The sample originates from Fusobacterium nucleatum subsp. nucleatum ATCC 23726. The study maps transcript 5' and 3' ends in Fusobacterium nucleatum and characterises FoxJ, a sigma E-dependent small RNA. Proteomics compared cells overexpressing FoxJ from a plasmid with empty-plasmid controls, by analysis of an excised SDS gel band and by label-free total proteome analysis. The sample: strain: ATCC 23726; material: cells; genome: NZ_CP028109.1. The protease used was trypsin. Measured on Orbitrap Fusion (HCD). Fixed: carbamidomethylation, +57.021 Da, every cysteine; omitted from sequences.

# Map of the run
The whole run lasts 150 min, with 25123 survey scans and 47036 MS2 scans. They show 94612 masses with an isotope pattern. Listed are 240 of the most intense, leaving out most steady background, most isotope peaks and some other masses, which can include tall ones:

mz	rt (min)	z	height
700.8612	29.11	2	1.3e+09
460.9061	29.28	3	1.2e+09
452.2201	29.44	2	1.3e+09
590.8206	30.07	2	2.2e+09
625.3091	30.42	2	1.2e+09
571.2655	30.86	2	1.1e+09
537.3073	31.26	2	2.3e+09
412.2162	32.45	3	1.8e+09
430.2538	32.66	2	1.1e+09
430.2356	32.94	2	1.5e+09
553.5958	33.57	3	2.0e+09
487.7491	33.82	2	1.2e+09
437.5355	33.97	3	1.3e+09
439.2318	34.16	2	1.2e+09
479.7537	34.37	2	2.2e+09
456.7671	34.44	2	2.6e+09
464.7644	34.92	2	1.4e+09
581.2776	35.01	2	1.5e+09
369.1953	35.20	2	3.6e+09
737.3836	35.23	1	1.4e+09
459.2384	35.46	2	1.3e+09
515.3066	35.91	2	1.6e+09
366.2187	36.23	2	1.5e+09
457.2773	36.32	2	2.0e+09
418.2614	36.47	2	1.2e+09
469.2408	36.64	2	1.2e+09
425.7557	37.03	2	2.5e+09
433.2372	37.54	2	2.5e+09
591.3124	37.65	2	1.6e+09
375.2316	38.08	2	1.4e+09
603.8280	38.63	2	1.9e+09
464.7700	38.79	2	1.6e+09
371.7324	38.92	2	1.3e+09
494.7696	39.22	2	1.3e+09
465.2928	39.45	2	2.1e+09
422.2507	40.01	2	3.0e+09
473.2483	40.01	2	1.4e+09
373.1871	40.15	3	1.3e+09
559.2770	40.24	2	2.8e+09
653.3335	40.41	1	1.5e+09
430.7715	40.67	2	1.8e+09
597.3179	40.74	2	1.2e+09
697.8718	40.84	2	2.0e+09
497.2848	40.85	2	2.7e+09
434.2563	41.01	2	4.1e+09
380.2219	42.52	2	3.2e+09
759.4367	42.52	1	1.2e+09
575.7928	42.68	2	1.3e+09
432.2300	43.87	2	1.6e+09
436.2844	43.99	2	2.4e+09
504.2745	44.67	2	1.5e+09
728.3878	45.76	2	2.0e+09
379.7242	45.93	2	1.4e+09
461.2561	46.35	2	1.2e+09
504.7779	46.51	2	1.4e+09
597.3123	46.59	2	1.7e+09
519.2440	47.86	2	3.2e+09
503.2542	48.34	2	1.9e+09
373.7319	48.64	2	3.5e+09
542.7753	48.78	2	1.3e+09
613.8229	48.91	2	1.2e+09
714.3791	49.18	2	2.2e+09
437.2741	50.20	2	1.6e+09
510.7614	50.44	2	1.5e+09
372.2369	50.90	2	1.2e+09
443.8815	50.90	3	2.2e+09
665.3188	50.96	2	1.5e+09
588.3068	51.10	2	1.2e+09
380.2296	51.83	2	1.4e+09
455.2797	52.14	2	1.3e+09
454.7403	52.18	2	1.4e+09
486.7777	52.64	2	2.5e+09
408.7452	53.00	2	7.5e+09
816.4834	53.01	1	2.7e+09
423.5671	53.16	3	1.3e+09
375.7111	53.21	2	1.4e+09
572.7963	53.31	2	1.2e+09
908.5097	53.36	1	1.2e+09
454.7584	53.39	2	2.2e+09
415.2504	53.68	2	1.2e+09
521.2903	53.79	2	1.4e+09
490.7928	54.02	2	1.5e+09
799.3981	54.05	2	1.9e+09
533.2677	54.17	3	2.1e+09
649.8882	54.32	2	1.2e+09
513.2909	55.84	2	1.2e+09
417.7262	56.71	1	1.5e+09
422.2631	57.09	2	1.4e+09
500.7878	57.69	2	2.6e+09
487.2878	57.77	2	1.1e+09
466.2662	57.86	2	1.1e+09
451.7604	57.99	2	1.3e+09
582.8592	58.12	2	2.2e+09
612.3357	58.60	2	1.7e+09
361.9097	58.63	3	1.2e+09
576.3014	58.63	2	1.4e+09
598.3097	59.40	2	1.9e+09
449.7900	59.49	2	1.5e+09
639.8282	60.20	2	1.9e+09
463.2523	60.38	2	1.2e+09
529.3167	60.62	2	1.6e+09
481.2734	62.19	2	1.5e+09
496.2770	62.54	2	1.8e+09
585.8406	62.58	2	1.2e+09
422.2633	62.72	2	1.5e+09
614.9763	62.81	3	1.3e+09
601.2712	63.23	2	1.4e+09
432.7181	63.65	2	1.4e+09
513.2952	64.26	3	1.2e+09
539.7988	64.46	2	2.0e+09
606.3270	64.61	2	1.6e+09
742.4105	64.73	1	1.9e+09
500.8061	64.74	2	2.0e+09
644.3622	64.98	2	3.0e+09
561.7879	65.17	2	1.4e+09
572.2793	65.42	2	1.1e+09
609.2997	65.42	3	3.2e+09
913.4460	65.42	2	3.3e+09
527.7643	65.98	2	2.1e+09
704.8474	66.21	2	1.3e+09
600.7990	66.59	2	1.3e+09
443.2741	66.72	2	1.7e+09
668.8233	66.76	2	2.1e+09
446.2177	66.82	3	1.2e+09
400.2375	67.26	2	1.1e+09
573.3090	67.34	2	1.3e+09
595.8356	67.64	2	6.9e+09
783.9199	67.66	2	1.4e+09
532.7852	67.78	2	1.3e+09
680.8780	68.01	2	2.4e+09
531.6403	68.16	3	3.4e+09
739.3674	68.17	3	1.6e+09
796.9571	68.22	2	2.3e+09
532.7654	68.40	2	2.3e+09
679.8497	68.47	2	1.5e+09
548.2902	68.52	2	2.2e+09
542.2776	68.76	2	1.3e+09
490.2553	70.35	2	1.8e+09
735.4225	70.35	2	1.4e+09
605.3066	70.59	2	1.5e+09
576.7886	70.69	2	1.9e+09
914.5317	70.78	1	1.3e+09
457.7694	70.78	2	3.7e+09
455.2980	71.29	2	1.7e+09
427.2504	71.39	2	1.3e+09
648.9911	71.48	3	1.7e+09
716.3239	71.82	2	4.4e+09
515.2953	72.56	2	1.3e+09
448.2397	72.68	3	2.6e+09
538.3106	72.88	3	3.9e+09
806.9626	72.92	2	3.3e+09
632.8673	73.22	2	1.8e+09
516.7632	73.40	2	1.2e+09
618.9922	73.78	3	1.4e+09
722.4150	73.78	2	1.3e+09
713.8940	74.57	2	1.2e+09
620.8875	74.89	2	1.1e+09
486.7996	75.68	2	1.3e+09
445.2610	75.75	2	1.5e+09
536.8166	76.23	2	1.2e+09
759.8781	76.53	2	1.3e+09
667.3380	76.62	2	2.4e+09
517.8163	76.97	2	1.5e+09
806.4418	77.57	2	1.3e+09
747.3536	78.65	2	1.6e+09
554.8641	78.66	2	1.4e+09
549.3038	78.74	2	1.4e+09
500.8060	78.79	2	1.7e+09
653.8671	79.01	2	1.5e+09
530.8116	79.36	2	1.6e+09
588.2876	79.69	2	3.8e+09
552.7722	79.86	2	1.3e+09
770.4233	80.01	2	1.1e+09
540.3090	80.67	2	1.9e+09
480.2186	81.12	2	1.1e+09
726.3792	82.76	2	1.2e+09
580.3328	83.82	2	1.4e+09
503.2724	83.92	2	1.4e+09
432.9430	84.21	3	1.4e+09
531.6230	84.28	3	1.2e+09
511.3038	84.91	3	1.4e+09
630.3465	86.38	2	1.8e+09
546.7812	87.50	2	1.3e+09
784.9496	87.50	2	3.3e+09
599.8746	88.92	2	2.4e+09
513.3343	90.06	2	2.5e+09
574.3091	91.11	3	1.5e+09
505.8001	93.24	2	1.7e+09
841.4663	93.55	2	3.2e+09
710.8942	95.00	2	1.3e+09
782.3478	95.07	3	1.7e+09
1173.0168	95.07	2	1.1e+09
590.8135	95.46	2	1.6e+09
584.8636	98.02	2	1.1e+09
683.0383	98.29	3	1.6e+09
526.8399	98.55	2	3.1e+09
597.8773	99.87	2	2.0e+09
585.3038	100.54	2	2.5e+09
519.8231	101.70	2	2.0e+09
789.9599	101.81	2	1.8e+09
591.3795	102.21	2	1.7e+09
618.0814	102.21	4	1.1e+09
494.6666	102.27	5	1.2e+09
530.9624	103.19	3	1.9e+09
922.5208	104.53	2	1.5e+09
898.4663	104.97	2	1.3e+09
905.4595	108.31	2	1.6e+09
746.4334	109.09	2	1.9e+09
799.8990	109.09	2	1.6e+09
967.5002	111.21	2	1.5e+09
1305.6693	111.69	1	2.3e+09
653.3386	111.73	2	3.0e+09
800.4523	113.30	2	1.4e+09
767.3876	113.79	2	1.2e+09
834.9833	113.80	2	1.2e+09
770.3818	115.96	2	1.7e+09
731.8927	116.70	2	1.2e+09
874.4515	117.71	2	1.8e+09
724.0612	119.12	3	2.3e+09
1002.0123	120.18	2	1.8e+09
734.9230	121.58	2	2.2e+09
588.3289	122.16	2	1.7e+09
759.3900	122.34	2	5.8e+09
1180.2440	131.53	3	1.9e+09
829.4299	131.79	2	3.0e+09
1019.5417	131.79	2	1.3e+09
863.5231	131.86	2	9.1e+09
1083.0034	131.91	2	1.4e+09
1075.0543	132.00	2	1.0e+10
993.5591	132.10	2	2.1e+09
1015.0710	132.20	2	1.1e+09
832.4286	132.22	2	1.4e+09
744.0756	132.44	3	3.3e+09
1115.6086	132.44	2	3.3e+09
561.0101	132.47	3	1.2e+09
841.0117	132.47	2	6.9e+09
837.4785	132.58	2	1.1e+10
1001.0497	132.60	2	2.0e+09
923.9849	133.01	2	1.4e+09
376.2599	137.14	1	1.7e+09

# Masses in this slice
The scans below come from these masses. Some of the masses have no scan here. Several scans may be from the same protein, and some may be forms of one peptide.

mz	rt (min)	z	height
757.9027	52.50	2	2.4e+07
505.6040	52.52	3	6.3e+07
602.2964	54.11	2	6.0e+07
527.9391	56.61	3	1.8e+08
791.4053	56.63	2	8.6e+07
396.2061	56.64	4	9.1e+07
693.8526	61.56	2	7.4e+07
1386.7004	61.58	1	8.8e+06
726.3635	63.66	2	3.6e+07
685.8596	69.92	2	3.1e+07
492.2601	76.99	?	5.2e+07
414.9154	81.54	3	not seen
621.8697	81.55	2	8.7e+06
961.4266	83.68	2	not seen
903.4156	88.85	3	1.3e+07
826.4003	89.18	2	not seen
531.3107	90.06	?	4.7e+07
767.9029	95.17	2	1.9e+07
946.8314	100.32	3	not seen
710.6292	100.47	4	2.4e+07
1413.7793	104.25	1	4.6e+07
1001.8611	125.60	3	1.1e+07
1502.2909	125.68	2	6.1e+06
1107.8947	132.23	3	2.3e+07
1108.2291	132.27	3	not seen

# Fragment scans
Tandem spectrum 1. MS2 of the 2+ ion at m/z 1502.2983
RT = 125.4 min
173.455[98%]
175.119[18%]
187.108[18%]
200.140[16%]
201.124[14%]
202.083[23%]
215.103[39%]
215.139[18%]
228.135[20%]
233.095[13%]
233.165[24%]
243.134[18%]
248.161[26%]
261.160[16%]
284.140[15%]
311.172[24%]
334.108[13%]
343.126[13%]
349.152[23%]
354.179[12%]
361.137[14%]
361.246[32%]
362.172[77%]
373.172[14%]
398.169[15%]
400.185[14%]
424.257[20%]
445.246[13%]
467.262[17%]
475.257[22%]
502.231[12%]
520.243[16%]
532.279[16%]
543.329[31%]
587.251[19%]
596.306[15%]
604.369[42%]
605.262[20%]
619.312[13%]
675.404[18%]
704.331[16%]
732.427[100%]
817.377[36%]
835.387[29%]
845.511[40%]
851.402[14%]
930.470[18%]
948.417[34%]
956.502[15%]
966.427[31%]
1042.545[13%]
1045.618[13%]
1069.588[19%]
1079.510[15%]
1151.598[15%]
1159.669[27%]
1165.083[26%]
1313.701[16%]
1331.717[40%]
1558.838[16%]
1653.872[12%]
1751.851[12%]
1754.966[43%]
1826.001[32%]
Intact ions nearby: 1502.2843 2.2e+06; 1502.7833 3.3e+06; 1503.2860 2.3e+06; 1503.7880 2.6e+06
Best candidate: DVFIGSDTMLVAPVNIGDNSLIGAGSVITK
Estimated confidence: probable, 90%
Competing matches: none found
Labelled peaks: y8 (732.43) | b3 (362.17) | y18 (1754.97) | y6 (604.37) | y14 (1331.72) | y9 (845.51) | b2 (215.10) | b8-H2O (817.38) | b9-H2O (948.42) | y3 (361.25) | y19 (1826.00) | b9 (966.43) | b8 (835.39) | y12 (1159.67) | y2 (248.16) | int. FI-CO (233.17) | int. PVN (311.17) | int. NS (202.08) | b4 (475.26) | int. PVNI (424.26) | int. NI (228.14) | a2 (187.11) | y7 (675.40) | int. IT (215.14) | y16 (1558.84) | int. FI (261.16) | int. NI-CO (200.14) | b5 (532.28) | y14-H2O (1313.70) | int. PVNIGD (596.31) | b10 (1079.51) | int. IGSD (373.17) | int. NIGD (400.19) | int. GSDT (361.14) | int. SL (201.12) | b6 (619.31) | int. TMLV (445.25) | y11 (1045.62) | int. TM (233.10)

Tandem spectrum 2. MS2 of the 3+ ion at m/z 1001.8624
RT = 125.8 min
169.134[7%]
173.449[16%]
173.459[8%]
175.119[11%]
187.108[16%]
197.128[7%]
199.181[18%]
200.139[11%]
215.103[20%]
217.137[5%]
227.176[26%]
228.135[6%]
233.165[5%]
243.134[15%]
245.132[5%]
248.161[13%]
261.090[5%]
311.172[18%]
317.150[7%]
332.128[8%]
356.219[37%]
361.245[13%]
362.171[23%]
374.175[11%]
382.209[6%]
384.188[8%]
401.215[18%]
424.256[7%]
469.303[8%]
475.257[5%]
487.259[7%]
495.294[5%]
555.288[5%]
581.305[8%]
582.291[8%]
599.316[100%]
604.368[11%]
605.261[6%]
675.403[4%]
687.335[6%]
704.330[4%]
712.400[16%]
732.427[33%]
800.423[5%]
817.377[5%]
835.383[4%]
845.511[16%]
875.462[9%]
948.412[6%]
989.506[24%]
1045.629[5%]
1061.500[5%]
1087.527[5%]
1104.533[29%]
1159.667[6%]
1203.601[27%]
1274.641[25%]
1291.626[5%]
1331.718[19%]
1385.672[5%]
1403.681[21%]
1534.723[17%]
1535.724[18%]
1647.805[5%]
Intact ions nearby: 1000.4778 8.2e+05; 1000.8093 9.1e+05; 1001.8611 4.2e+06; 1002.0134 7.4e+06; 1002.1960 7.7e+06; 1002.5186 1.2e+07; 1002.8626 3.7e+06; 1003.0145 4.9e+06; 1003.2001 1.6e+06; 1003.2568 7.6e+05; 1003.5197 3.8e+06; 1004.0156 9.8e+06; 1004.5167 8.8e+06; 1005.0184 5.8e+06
Same neutral mass as scan 1, at another charge and at about the same time. Shared peaks include scan 1's y3, y6, y7, y8, y9, y11, y12 and y14.
Best candidate: DVFIGSDTMLVAPVNIGDNSLIGAGSVITK
Estimated confidence: probable, 90%
Competing matches: none found
Labelled peaks: y8 (732.43) | b3 (362.17) | b2 (215.10) | y14 (1331.72) | int. PVN (311.17) | a2 (187.11) | y9 (845.51) | y3 (361.25) | y2 (248.16) | y6 (604.37) | int. PVNI (424.26) | b9-H2O (948.41) | int. APVN (382.21) | y12 (1159.67) | b4 (475.26) | b8-H2O (817.38) | y11 (1045.63) | b10-H2O (1061.50) | y7 (675.40) | b8 (835.38)
Likely co-fragmented peptide: ILELMEAVDNYIPTPER (2+, m/z 1002.01): y1 (175.12) | b2 (227.18) | b3 (356.22) | y3 (401.22) | b4 (469.30) | y5 (599.32) | y6 (712.40) | b7 (800.42) | y7 (875.46) | y8 (989.51) | y9 (1104.53) | y10 (1203.60) | y11 (1274.64) | b11 (1291.63) | y12 (1403.68) | y13 (1534.72) | y14 (1647.81)

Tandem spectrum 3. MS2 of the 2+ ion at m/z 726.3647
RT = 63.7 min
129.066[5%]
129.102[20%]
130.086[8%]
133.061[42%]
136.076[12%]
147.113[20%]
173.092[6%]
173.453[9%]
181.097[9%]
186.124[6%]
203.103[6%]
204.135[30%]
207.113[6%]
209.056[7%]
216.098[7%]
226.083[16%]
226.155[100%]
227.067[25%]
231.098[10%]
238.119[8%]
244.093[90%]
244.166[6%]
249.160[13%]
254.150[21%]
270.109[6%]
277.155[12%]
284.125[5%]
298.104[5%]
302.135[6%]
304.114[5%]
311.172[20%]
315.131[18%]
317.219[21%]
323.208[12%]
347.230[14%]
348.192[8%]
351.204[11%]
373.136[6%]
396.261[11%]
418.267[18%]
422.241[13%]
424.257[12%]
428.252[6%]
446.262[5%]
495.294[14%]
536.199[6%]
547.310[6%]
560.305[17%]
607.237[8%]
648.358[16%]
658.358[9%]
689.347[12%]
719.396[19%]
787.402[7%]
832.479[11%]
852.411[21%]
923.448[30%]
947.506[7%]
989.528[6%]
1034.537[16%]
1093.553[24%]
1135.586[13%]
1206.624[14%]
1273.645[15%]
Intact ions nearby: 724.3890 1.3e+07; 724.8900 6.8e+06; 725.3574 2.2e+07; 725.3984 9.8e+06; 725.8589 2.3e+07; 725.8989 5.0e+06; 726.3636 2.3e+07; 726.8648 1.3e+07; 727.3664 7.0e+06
Best candidate: TIQLAMENEM(+15.99)KK
Estimated confidence: unlikely, 35%
Competing matches: GYSLKSYTEAFGK at M+1 (unlikely, 30%)
The fragments do not clearly separate these candidates.
Labelled peaks for the leading candidate: y1 (147.11) | y1-H2O (129.10) | y3 (422.24) | b6 (658.36) | y1-NH3 (130.09) | b7 (787.40)

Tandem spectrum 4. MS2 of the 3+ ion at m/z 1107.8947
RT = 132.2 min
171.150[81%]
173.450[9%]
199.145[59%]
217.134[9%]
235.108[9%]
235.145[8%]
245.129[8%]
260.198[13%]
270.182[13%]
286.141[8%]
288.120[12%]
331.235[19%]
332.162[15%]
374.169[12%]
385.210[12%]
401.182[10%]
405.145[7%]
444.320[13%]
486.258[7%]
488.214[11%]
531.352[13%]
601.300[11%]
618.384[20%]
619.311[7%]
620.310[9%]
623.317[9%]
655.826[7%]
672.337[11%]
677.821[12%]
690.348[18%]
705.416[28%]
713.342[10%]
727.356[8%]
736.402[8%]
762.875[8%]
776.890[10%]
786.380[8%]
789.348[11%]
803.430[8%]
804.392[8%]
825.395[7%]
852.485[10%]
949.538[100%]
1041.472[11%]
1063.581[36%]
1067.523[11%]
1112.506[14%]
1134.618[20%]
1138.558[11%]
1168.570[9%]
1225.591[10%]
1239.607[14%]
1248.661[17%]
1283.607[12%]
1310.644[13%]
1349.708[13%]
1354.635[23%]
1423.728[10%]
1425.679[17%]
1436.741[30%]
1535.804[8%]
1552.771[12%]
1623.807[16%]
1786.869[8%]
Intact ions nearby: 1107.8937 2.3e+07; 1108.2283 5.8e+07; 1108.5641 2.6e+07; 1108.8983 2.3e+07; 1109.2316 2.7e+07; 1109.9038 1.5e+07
Best candidate: VVADTGMDVLTHALEAYVSTNANPFSSSLAIK
Estimated confidence: confident, 98%
Competing matches: none found
Labelled peaks: y9 (949.54) | a2 (171.15) | b2 (199.15) | y10 (1063.58) | y14 (1436.74) | y7 (705.42) | y11 (1134.62) | y6 (618.38) | y3 (331.24) | y12 (1248.66) | b16 (1623.81) | int. PFS (332.16) | b12 (1239.61) | b3 (270.18) | y2 (260.20) | y5 (531.35) | y4 (444.32) | b13 (1310.64) | y13 (1349.71) | b4 (385.21) | b15 (1552.77) | int. ADT (288.12) | int. STNA (374.17) | b8 (789.35) | b15++ (776.89) | int. TNAN (401.18) | b14 (1423.73) | y8 (852.49) | int. AY (235.11) | b12++ (620.31) | int. PF-CO (217.13) | int. VAD (286.14) | int. PF (245.13) | y15 (1535.80) | b17 (1786.87) | b13++ (655.83) | int. PFSSSL (619.31) | int. DTGM (405.15) | b5 (486.26)

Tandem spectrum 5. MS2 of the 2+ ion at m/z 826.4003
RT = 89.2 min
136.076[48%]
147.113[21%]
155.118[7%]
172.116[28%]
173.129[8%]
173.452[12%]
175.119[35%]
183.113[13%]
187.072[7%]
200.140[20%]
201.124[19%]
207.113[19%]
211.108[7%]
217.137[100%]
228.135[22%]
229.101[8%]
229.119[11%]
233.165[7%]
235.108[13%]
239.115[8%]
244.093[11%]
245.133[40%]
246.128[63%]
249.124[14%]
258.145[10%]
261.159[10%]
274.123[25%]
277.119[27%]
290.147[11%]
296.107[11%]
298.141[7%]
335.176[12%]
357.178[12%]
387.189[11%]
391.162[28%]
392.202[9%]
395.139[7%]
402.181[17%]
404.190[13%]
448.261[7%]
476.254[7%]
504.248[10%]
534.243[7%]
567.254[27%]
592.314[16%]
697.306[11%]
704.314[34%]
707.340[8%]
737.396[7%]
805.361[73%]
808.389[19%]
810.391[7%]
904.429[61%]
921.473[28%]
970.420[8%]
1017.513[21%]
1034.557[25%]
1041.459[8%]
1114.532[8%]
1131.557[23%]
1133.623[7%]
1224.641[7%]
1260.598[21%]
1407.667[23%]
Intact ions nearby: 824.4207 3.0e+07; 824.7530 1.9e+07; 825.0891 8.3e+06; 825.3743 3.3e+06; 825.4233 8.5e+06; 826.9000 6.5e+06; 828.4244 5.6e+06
Best candidate: MIFENLVTHYNDR
Estimated confidence: confident, 99%
Competing matches: none found
Labelled peaks: a2 (217.14) | y6 (805.36) | y7 (904.43) | Y immonium (136.08) | b2 (245.13) | y1 (175.12) | y5 (704.31) | int. FEN (391.16) | int. FE (277.12) | y4 (567.25) | y11 (1407.67) | y9 (1131.56) | int. NL (228.14) | y10 (1260.60) | y8 (1017.51) | int. NL-CO (200.14) | int. VT (201.12) | int. FE-CO (249.12) | int. VT-H2O (183.11) | y3 (404.19) | int. ENL (357.18) | int. EN (244.09) | y2 (290.15) | int. IF (261.16) | int. IFEN (504.25) | b3 (392.20) | int. TH (239.12) | int. VT-CO (173.13) | y9-NH3 (1114.53) | int. IF-CO (233.17)
Likely co-fragmented peptide: CLQPDTRPGIKFDDEGICYACLYEEEK (4+, m/z 827.38): y1 (147.11) | b2 (274.12) | b3 (402.18) | y4 (534.24) | y5 (697.31) | y6 (810.39) | y7 (970.42) | y8 (1041.46)

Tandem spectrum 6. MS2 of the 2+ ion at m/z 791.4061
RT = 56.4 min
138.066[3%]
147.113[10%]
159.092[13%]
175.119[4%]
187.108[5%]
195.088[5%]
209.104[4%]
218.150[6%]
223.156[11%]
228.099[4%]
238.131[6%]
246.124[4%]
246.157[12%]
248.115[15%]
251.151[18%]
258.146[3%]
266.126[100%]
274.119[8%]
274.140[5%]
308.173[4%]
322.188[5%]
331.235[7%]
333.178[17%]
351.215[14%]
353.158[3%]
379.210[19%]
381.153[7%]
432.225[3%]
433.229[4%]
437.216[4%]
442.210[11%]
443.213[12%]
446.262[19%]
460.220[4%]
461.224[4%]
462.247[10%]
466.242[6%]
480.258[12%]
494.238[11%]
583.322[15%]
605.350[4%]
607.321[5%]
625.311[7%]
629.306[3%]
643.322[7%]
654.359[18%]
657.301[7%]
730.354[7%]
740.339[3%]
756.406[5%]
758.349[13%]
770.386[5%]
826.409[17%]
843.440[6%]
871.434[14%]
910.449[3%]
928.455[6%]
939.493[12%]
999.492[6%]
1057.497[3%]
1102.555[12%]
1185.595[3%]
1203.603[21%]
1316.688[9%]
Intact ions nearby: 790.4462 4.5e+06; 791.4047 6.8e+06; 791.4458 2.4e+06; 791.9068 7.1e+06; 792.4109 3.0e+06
Best candidate: AGHLTYLGDAHIGEK
Estimated confidence: confident, 99%
Competing matches: none found
Labelled peaks: b3 (266.13) | y11 (1203.60) | y4 (446.26) | b4 (379.21) | y6 (654.36) | int. HL (251.15) | y3 (333.18) | y8 (826.41) | b3-H2O (248.12) | y5 (583.32) | a4 (351.22) | y9 (939.49) | b5 (480.26) | y10 (1102.56) | int. HL-CO (223.16) | b5-H2O (462.25) | y1 (147.11) | y12 (1316.69) | int. GDAH (381.15) | b6 (643.32) | b10 (999.49) | a3 (238.13) | b9 (928.46) | int. GH (195.09) | int. AHI (322.19) | b7 (756.41) | int. AH (209.10) | int. GHL (308.17) | int. DAHI (437.22) | y11-H2O (1185.60) | b9-H2O (910.45) | y2-H2O (258.15)

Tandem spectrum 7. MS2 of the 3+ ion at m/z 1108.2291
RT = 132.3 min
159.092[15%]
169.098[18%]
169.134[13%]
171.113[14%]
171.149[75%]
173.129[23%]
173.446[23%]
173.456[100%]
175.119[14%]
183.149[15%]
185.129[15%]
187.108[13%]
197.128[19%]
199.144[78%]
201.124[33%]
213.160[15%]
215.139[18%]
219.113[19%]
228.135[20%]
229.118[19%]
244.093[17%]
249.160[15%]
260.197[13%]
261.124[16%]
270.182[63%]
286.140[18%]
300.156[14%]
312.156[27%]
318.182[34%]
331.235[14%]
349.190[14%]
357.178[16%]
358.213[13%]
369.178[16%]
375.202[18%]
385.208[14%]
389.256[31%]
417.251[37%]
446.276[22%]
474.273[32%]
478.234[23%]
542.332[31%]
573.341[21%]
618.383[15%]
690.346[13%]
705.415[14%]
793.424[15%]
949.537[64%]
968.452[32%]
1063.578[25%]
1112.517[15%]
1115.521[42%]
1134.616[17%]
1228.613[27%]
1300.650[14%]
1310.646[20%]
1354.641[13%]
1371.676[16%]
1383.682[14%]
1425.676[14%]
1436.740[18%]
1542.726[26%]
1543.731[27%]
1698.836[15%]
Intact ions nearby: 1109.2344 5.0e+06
Best candidate: VVADTGMDVLTHALEAYVSTNANPFSSSLAIK at M+1
Estimated confidence: probable, 90%
Competing matches: none found
Labelled peaks: b2 (199.14) | a2 (171.15) | y9 (949.54) | b3 (270.18) | y10 (1063.58) | b13 (1310.65) | y14 (1436.74) | int. VAD (286.14) | y11 (1134.62) | y6 (618.38) | y7 (705.42) | y3 (331.24) | b4 (385.21) | y2 (260.20)

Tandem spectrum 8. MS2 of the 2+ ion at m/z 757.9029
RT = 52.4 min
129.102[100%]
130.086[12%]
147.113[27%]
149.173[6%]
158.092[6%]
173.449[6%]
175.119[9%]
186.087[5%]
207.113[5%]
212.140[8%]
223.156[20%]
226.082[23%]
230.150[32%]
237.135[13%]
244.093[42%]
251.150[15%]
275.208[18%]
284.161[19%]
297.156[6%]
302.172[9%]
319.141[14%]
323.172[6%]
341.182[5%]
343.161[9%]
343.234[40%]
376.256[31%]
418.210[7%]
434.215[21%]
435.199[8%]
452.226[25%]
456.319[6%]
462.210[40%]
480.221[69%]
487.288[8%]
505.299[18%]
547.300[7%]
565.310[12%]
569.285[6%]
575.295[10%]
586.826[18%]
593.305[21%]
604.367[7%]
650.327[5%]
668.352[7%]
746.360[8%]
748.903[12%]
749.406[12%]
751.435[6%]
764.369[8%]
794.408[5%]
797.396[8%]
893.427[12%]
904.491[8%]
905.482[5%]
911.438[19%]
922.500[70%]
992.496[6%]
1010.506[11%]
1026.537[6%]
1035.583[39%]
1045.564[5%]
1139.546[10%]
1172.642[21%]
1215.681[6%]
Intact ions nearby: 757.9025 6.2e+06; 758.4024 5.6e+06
Best candidate: ENVHIGNFVETKK
Estimated confidence: confident, 99%
Competing matches: none found
Labelled peaks: y1-H2O (129.10) | y8 (922.50) | b4 (480.22) | b2 (244.09) | b4-H2O (462.21) | y9 (1035.58) | int. TK (230.15) | y3 (376.26) | y1 (147.11) | a4 (452.23) | b2-H2O (226.08) | b5 (593.31) | y10 (1172.64) | int. HI-CO (223.16) | b8 (911.44) | y4 (505.30) | y10++ (586.83) | y2 (275.21) | int. HI (251.15) | int. GNF (319.14) | int. VH (237.14) | precursor-H2O++ iso1 (749.41) | y1-NH3 (130.09) | a5 (565.31) | b8-H2O (893.43) | precursor-H2O++ (748.90) | b9 (1010.51) | b10 (1139.55) | b5-H2O (575.30) | b3 (343.16) | y8-H2O (904.49) | y4-H2O (487.29) | b7-H2O (746.36) | int. TK-H2O (212.14) | b7 (764.37) | int. GNFV (418.21) | y5 (604.37) | b9-H2O (992.50) | y6 (751.44) | b6 (650.33) | y8-NH3 (905.48)

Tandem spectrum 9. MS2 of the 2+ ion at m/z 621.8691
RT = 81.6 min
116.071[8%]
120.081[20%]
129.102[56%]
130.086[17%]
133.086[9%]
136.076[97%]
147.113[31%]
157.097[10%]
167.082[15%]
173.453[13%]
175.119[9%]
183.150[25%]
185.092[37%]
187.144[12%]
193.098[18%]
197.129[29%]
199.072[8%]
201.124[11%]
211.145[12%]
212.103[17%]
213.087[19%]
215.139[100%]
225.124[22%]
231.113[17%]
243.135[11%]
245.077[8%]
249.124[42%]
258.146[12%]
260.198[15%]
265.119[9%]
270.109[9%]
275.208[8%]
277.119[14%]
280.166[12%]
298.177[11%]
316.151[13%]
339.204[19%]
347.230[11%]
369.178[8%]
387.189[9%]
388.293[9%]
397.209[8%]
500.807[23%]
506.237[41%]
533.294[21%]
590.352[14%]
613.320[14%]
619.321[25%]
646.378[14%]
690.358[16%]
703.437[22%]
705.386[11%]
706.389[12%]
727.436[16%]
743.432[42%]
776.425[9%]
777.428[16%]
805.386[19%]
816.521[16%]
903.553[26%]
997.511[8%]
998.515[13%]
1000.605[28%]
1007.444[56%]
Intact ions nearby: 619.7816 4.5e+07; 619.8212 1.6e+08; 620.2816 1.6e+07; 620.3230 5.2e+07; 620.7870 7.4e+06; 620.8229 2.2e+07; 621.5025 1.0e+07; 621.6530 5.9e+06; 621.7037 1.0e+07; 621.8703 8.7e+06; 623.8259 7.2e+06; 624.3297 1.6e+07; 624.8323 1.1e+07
Best candidate: EIPSILSDIKK
Estimated confidence: confident, 99%
Competing matches: none found
Labelled peaks: a2 (215.14) | y1-H2O (129.10) | y1 (147.11) | y9 (1000.61) | y8 (903.55) | y9++ (500.81) | y6 (703.44) | b2-H2O (225.12) | y1-NH3 (130.09) | y7 (816.52) | y5 (590.35) | int. PSILSD (613.32) | int. LSD (316.15) | int. IPS-H2O (280.17) | int. IPS (298.18) | b2 (243.14) | y3 (388.29) | y2 (275.21)
Likely co-fragmented peptide: RYADLADSDIPLGESLK (3+, m/z 621.65): y2 (260.20) | y3 (347.23) | b4 (506.24) | y5 (533.29) | b5 (619.32) | y6 (646.38) | b6 (690.36) | y7 (743.43) | b7 (805.39) | b9 (1007.44)

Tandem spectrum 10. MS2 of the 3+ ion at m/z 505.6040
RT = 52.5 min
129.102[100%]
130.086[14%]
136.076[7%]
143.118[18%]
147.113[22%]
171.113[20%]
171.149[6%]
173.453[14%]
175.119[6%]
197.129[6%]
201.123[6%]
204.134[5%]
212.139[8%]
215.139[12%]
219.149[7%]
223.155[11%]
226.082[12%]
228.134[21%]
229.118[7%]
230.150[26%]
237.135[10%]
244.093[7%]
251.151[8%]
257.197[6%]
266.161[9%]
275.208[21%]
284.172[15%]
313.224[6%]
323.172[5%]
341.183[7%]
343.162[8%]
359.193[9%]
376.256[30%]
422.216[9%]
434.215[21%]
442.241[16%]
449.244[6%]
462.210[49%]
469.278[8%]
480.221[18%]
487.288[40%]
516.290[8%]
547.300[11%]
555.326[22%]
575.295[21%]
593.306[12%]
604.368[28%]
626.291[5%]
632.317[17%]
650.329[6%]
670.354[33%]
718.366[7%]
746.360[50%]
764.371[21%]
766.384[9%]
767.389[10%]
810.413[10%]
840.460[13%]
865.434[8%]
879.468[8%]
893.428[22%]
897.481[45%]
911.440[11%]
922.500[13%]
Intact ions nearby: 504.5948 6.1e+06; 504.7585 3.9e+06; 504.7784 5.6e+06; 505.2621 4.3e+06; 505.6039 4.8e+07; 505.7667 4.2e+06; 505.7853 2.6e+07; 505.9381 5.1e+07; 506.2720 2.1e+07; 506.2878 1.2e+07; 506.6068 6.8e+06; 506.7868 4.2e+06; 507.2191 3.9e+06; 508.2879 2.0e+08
The same neutral mass as scan 8, in a different charge state and at about the same time. Recurring here: scan 8's b6, b7, b8, y1, y2, y3, y5 and y8.
Best candidate: ENVHIGNFVETKK
Estimated confidence: confident, 99%
Competing matches: none found
Labelled peaks: y1-H2O (129.10) | b7-H2O (746.36) | b4-H2O (462.21) | y4-H2O (487.29) | y3 (376.26) | y5 (604.37) | int. TK (230.15) | b8-H2O (893.43) | y1 (147.11) | b5-H2O (575.30) | y2 (275.21) | b7 (764.37) | b4 (480.22) | b6-H2O (632.32) | y1-NH3 (130.09) | y8 (922.50) | b2-H2O (226.08) | b5 (593.31) | int. HI-CO (223.16) | b8 (911.44) | int. VH (237.14) | int. ETK (359.19) | int. HIGN (422.22) | int. HI (251.15) | int. TK-H2O (212.14) | b3 (343.16) | int. VE (229.12) | int. ETK-H2O (341.18) | b2 (244.09) | int. VE-CO (201.12) | y2-H2O (257.20) | b6 (650.33)
Likely co-fragmented peptide: LGGLDLGTHK (2+, m/z 505.79): b2 (171.11) | b3 (228.13) | y2 (284.17) | y4 (442.24) | y5 (555.33) | y6 (670.35) | y8 (840.46) | y9 (897.48)

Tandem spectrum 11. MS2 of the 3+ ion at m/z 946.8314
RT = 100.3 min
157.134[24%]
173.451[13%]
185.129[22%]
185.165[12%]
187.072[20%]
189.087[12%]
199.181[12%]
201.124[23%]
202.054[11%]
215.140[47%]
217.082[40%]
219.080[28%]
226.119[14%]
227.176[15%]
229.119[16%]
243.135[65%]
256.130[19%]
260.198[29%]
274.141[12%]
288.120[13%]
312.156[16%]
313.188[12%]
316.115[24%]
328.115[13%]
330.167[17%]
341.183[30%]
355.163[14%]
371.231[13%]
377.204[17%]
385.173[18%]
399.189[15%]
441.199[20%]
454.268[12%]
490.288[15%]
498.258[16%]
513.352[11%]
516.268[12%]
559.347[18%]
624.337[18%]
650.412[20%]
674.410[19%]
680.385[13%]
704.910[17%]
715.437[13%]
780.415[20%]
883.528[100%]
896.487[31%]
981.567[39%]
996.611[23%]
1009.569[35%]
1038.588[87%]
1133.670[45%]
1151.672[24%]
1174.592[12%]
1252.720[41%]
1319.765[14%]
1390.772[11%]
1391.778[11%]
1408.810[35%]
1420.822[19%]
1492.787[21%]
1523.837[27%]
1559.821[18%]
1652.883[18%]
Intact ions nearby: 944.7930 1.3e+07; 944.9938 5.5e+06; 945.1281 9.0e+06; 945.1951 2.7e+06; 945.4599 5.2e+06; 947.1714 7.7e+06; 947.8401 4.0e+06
Best candidate: IESSVIEESIVEN(+0.98)GVTIGPYAHLRPK
Estimated confidence: probable, 90%
Competing matches: none found
Labelled peaks: y9 (1038.59) | b2 (243.14) | a2 (215.14) | y11 (1252.72) | y8 (981.57) | y13 (1408.81) | y14 (1523.84) | y10 (1151.67) | y5 (650.41) | int. SSV-H2O (256.13) | y15 (1652.88) | y13++ (704.91) | b3 (330.17) | b5-H2O (498.26) | b3-H2O (312.16) | b4-H2O (399.19) | int. GVTI (371.23) | b5 (516.27) | int. SSV (274.14) | y4 (513.35) | y13-NH3 (1391.78)

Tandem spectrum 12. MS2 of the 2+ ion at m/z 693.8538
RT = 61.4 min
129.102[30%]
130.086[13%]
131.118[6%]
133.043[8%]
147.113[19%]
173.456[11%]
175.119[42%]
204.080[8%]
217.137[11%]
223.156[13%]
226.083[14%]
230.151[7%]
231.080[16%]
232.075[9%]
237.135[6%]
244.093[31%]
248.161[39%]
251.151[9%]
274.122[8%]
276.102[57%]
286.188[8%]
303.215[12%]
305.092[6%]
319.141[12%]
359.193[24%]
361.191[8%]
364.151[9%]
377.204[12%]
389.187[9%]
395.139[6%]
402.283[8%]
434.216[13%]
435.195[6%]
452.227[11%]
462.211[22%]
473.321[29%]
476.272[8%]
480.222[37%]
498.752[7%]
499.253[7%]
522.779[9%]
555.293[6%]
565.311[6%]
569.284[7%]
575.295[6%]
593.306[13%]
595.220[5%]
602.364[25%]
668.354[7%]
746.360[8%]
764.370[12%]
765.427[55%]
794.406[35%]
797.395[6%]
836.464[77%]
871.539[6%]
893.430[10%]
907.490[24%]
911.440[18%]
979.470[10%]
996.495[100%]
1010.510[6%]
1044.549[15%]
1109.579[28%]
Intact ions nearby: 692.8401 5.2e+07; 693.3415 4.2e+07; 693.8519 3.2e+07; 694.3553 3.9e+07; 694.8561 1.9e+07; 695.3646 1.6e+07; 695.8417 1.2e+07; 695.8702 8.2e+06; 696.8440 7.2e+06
Against scan 10, this peptide measures about 128.10 Da lighter. Recurring here: scan 10's b2, b4, b5, b7, b8 and y1. Moved by the same mass: that scan's y3 to 248.16 (y2 here), y5 to 476.27 (y4 here), y8 to 794.41 (y7 here).
Best candidate: ENVHIGNFVETK
Estimated confidence: confident, 99%
Competing matches: none found
Labelled peaks: y2 (248.16) | b4 (480.22) | y7 (794.41) | b2 (244.09) | y1-H2O (129.10) | y3-H2O (359.19) | y8 (907.49) | b4-H2O (462.21) | y1 (147.11) | b8 (911.44) | y9 (1044.55) | b2-H2O (226.08) | y1-NH3 (130.09) | b5 (593.31) | y3 (377.20) | int. GNF (319.14) | b7 (764.37) | a4 (452.23) | b8-H2O (893.43) | y9++ (522.78) | y4 (476.27) | b7-H2O (746.36) | int. NFV (361.19) | y2-H2O (230.15) | b5-H2O (575.30) | b9 (1010.51) | a5 (565.31)
Likely co-fragmented peptide: SGMLCAYEAVKR (2+, m/z 692.84): y1 (175.12) | b3 (276.10) | y2 (303.22) | b4 (389.19) | y3 (402.28) | y4 (473.32) | y5 (602.36) | y6 (765.43) | y7 (836.46) | y8 (996.50) | y9 (1109.58)

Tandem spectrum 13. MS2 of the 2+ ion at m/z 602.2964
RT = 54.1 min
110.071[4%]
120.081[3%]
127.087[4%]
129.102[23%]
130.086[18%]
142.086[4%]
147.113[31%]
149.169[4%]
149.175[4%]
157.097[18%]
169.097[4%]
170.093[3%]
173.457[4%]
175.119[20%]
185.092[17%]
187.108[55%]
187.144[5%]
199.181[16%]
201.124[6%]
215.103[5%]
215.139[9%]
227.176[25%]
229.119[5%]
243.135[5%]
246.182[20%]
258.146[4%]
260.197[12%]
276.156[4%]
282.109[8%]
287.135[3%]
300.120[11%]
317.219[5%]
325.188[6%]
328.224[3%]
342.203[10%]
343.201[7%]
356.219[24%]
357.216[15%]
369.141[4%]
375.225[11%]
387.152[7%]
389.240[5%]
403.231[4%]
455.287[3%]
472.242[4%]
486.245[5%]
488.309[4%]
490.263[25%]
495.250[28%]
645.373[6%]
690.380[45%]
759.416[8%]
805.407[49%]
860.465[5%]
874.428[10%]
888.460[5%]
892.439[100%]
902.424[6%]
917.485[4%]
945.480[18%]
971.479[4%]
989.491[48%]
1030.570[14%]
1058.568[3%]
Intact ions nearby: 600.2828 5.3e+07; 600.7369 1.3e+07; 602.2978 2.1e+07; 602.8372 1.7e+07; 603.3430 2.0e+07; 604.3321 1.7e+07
Best candidate: DVPSDSLSVER
Estimated confidence: confident, 99%
Competing matches: none found
Labelled peaks: y8 (892.44) | a2 (187.11) | y7 (805.41) | y9 (989.49) | y6 (690.38) | y9++ (495.25) | y4 (490.26) | y1 (175.12) | int. PS-CO (157.10) | int. PS (185.09) | int. PSD (300.12) | y8-H2O (874.43) | int. PSD-H2O (282.11) | int. PSDS (387.15) | int. SL (201.12) | int. VE (229.12) | b2 (215.10) | y9-H2O++ (486.25) | y3 (403.23) | y9-H2O (971.48) | y2-NH3 (287.14)
Likely co-fragmented peptide: FRELVNEGLK (2+, m/z 602.84): y1 (147.11) | y2 (260.20) | y3 (317.22) | b5 (645.37) | b6 (759.42) | b7 (888.46) | b8 (945.48) | b9 (1058.57)

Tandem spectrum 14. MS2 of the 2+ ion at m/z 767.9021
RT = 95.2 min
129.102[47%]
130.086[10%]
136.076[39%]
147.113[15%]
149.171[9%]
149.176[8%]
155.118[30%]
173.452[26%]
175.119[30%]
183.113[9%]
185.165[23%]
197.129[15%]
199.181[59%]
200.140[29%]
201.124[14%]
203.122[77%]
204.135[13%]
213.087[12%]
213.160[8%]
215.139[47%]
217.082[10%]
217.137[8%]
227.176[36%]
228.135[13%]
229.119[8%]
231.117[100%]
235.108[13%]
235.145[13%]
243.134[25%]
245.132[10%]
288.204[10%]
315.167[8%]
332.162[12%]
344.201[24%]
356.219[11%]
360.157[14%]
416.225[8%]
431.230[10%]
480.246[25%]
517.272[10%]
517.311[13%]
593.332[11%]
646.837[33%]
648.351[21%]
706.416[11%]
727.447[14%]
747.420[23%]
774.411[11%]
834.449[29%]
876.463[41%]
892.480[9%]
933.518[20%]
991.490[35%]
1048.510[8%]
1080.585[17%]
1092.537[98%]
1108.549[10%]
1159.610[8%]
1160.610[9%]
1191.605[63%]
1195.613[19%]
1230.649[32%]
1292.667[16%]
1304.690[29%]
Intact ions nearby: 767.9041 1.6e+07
Best candidate: VMIVTDEVMTQLR
Estimated confidence: confident, 99%
Competing matches: none found
Labelled peaks: b2 (231.12) | y9 (1092.54) | a2 (203.12) | y10 (1191.61) | y7 (876.46) | y8 (991.49) | y1 (175.12) | y11 (1304.69) | b3 (344.20) | y6 (747.42) | y5 (648.35) | int. EVM (360.16) | y4 (517.31) | int. VMT (332.16) | y2 (288.20)

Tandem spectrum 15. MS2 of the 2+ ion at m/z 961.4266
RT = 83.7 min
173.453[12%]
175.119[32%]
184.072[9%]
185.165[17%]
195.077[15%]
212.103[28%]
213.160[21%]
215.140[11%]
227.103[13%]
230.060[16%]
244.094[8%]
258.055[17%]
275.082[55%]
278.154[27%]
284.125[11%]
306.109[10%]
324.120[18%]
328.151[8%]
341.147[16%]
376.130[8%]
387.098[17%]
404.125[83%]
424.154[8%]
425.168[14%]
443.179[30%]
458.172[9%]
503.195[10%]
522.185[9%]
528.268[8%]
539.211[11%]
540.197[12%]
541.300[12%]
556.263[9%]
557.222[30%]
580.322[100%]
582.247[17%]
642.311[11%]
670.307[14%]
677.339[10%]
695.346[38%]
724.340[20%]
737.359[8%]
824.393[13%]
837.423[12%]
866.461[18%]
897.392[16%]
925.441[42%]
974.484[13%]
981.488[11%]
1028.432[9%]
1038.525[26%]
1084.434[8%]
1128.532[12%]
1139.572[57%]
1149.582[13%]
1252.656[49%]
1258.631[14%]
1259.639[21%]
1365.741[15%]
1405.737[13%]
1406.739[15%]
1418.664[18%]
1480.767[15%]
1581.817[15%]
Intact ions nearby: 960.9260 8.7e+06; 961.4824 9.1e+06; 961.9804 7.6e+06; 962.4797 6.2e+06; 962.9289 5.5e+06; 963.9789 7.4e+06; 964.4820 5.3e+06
Best candidate: no peptide assigned
A peptide near this m/z would explain some peaks: CNEVCGGGLHISDMIMK (2+, m/z 960.93): b2 (275.08) | y2 (278.15) | b3 (404.13) | b4 (503.20) | y6 (724.34) | y7 (837.42) | y8 (974.48) | b10 (1084.43) | y12 (1258.63) | y13 (1418.66)

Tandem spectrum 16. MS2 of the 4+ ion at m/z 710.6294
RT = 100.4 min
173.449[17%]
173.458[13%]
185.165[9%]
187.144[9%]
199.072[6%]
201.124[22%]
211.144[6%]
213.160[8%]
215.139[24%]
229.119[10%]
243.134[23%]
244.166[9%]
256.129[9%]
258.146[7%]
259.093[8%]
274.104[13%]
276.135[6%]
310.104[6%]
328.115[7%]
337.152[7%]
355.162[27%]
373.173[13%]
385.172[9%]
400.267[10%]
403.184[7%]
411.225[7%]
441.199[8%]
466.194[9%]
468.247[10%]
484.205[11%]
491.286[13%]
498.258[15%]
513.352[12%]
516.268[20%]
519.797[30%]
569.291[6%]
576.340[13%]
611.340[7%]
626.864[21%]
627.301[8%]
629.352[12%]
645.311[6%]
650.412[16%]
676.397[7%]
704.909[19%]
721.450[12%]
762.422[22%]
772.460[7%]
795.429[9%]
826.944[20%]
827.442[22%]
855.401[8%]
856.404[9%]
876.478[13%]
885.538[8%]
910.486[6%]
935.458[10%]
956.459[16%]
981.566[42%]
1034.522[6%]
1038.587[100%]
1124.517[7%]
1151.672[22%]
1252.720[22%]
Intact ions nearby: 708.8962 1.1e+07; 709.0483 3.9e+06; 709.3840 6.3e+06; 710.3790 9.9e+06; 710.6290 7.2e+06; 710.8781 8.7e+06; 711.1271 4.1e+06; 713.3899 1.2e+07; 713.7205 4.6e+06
Best candidate: IESSVIEESIVEN(+0.98)GVTIGPYAHLRPK at M+1
Estimated confidence: probable, 90%
Competing matches: none found
Labelled peaks: y9 (1038.59) | y8 (981.57) | y9++ (519.80) | a2 (215.14) | b2 (243.13) | y15++ iso1 (827.44) | int. SI (201.12) | y11 (1252.72) | y14++ (762.42) | y10 (1151.67) | y11++ (626.86) | b5 (516.27) | y15++ (826.94) | y13++ (704.91) | b9-H2O (956.46) | y5 (650.41) | b5-H2O (498.26) | y16++ (876.48) | y10++ (576.34) | int. N(+0.98)GVT (373.17) | y8++ (491.29) | y6 (721.45) | b6 (629.35) | y4 (513.35) | y3 (400.27) | int. VE (229.12) | int. VI-CO (185.17) | y2 (244.17) | int. EE (259.09) | int. VI (213.16) | b6-H2O (611.34) | int. ESSV (403.18) | y12++ (676.40) | int. GVT (258.15)

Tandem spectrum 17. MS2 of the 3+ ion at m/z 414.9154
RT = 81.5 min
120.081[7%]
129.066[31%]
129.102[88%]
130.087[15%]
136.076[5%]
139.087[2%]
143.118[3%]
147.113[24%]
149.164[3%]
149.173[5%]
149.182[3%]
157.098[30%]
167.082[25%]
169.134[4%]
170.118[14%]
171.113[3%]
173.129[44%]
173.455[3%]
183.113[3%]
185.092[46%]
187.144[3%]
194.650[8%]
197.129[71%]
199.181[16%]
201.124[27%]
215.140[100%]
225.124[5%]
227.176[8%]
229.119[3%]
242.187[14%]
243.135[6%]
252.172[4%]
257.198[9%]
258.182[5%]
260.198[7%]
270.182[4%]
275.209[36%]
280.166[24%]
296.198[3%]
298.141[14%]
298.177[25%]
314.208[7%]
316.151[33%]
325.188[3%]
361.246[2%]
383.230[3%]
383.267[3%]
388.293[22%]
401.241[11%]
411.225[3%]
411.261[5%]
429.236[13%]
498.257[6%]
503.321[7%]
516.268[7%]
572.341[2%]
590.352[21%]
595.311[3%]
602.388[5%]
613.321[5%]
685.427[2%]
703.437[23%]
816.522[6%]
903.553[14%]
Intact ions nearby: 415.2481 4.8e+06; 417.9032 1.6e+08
The same neutral mass as scan 9, in a different charge state and at about the same time. The peaks in common include that scan's b2, y1, y2, y3, y5, y6, y7 and y8.
Best candidate: EIPSILSDIKK
Estimated confidence: confident, 99%
Competing matches: none found
Labelled peaks: a2 (215.14) | y1-H2O (129.10) | y2 (275.21) | int. LSD (316.15) | int. IPS (298.18) | y1 (147.11) | int. IPS-H2O (280.17) | y6 (703.44) | y3 (388.29) | y5 (590.35) | y1-NH3 (130.09) | int. LSD-H2O (298.14) | y8 (903.55) | int. ILSD (429.24) | int. SILS (401.24) | y2-H2O (257.20) | y3++ (194.65) | y4 (503.32) | int. SIL (314.21) | y7 (816.52) | b2 (243.14) | y2-NH3 (258.18) | int. PSILSD (613.32) | b2-H2O (225.12) | int. IPSI (411.26) | int. SIL-H2O (296.20) | y5-H2O (572.34) | y6-H2O (685.43)

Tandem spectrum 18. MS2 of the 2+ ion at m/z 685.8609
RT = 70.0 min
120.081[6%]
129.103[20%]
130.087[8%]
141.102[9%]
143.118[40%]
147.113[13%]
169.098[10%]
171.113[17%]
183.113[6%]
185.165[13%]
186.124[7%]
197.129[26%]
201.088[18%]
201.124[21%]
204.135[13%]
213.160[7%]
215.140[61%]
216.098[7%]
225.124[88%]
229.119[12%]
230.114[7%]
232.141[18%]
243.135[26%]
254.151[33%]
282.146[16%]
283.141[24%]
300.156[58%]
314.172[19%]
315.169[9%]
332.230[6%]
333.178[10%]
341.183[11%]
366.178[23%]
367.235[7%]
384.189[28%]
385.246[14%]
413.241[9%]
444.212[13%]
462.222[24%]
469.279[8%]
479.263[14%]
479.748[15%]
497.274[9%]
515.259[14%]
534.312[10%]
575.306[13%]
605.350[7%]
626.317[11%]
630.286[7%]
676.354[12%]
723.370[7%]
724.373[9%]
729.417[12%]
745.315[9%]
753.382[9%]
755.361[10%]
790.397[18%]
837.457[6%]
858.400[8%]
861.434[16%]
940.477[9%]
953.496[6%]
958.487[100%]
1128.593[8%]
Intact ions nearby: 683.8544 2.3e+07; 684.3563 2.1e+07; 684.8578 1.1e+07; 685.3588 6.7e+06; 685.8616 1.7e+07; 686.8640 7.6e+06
Best candidate: ELGLPANTIEEGK
Estimated confidence: confident, 99%
Competing matches: none found
Labelled peaks: y9 (958.49) | b2-H2O (225.12) | a2 (215.14) | b3 (300.16) | int. LG-CO (143.12) | int. PANT (384.19) | b2 (243.14) | y4 (462.22) | int. PAN (283.14) | y1-H2O (129.10) | y7 (790.40) | int. LG (171.11) | y8 (861.43) | b3-H2O (282.15) | y9++ (479.75) | a4 (385.25) | y4-H2O (444.21) | y2 (204.14) | y1 (147.11) | y5 (575.31) | y6 (676.35) | int. PANTIE (626.32) | int. PA (169.10) | y3 (333.18) | int. PANTI (497.27) | b4 (413.24) | y9-H2O (940.48) | y3-H2O (315.17) | int. PA-CO (141.10) | y11 (1128.59) | y1-NH3 (130.09) | y2-H2O (186.12) | int. NT (216.10)

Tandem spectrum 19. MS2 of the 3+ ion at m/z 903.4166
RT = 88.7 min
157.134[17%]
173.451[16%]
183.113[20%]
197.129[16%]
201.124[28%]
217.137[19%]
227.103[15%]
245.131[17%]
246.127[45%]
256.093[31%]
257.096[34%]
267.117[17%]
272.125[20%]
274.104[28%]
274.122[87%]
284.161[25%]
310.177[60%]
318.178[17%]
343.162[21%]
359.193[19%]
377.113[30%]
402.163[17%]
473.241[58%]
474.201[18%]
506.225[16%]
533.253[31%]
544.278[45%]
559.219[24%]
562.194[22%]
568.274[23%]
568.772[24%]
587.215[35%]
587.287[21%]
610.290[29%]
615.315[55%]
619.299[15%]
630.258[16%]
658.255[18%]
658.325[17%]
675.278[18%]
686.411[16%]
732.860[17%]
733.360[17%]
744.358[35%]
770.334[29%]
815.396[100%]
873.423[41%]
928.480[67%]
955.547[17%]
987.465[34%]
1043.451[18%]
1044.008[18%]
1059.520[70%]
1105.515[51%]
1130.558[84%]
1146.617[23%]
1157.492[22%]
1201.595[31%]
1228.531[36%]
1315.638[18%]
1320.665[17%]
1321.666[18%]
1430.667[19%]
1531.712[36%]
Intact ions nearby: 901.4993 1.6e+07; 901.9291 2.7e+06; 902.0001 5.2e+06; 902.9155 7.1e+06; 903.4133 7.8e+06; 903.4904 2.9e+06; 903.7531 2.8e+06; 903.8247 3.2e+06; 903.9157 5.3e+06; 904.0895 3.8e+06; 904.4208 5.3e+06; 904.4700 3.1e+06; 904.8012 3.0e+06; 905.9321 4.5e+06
Best candidate: unknown
A peptide near this m/z would explain some peaks: LCTDNAAMIAEAAYYK (2+, m/z 902.91): b2 (274.12) | y2 (310.18) | y3 (473.24) | y4 (544.28) | y5 (615.32) | b6 (675.28) | y6 (744.36) | y7 (815.40) | y8 (928.48) | y9 (1059.52) | y10 (1130.56) | y11 (1201.60) | y12 (1315.64) | y13 (1430.67) | y14 (1531.71)

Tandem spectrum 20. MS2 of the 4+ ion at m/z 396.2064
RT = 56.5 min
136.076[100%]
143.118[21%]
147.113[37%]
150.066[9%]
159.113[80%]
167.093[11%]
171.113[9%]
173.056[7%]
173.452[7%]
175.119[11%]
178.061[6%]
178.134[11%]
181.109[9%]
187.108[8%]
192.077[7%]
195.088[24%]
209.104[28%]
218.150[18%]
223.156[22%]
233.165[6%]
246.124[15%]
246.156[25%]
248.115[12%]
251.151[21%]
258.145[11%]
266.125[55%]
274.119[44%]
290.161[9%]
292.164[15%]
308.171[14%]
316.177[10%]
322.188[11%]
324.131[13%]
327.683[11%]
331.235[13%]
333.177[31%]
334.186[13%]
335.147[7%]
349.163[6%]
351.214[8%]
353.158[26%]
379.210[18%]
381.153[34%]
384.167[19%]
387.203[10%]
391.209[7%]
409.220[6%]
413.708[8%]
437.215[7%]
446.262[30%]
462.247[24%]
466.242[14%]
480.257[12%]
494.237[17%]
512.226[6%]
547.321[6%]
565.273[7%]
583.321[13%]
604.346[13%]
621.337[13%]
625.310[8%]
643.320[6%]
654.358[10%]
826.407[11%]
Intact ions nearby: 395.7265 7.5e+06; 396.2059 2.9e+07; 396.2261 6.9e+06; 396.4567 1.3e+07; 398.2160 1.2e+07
The same neutral mass as scan 6, at another charge and at about the same time. Recurring here: that scan's b5, b6, y1, y3, y4, y5, y6 and y8.
Best candidate: AGHLTYLGDAHIGEK
Estimated confidence: confident, 98%
Competing matches: none found
Labelled peaks: Y immonium (136.08) | b3 (266.13) | y1 (147.11) | int. GDAH (381.15) | y3 (333.18) | y4 (446.26) | b5-H2O (462.25) | b4 (379.21) | y5++ (292.16) | int. GHL (308.17) | int. DAH (324.13) | y5 (583.32) | b5 (480.26) | b3-H2O (248.12) | int. AHI (322.19) | y8 (826.41) | y3++ (167.09) | y2-H2O (258.15) | y6++ (327.68) | y6 (654.36) | y8++ (413.71) | a4 (351.21) | int. DAHI (437.22) | int. GHLT (409.22) | b6 (643.32)

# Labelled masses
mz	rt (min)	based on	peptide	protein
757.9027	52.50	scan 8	ENVHIGNFVETKK	glmU
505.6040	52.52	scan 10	ENVHIGNFVETKK	glmU
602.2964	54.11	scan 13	DVPSDSLSVER	glmU
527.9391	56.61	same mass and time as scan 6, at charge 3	AGHLTYLGDAHIGEK	glmU
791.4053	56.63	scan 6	AGHLTYLGDAHIGEK	glmU
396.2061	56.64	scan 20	AGHLTYLGDAHIGEK	glmU
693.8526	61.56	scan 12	ENVHIGNFVETK	glmU
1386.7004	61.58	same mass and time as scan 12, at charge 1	ENVHIGNFVETK	glmU
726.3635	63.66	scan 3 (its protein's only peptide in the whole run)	TIQLAMENEM(+15.99)KK (only a guess)	Rrf2 family transcriptional regulator (A0A3P1VVF3), if the peptide is right (rests on one peptide)
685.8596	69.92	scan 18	ELGLPANTIEEGK	adh
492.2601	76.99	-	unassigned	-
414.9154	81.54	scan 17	EIPSILSDIKK	adh
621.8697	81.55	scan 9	EIPSILSDIKK	adh
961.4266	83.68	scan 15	unassigned	-
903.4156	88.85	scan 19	unassigned	-
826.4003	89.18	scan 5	MIFENLVTHYNDR	adh
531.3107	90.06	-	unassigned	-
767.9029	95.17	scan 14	VMIVTDEVMTQLR	adh
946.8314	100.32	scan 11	IESSVIEESIVEN(+0.98)GVTIGPYAHLRPK	glmU
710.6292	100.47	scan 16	IESSVIEESIVEN(+0.98)GVTIGPYAHLRPK at M+1	glmU
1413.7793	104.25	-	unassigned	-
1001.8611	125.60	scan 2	DVFIGSDTMLVAPVNIGDNSLIGAGSVITK	glmU
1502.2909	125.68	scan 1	DVFIGSDTMLVAPVNIGDNSLIGAGSVITK	glmU
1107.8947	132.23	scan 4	VVADTGMDVLTHALEAYVSTNANPFSSSLAIK	adh
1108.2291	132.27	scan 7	VVADTGMDVLTHALEAYVSTNANPFSSSLAIK at M+1	adh

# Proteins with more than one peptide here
- Scans 1, 2, 6, 8, 10, 11, 12, 13, 16 and 20: 6 peptides of Bifunctional protein GlmU (glmU, Q8RHM3). These scans cover residues 305-330, 335-347, 356-370 and 395-435 of its 446 residues.
- Scans 4, 5, 7, 9, 14, 17 and 18: 5 peptides of Alcohol dehydrogenase, iron-dependent (adh, D5REA9). These scans cover residues 28-40, 172-203, 207-219, 290-302 and 335-345 of its 372 residues.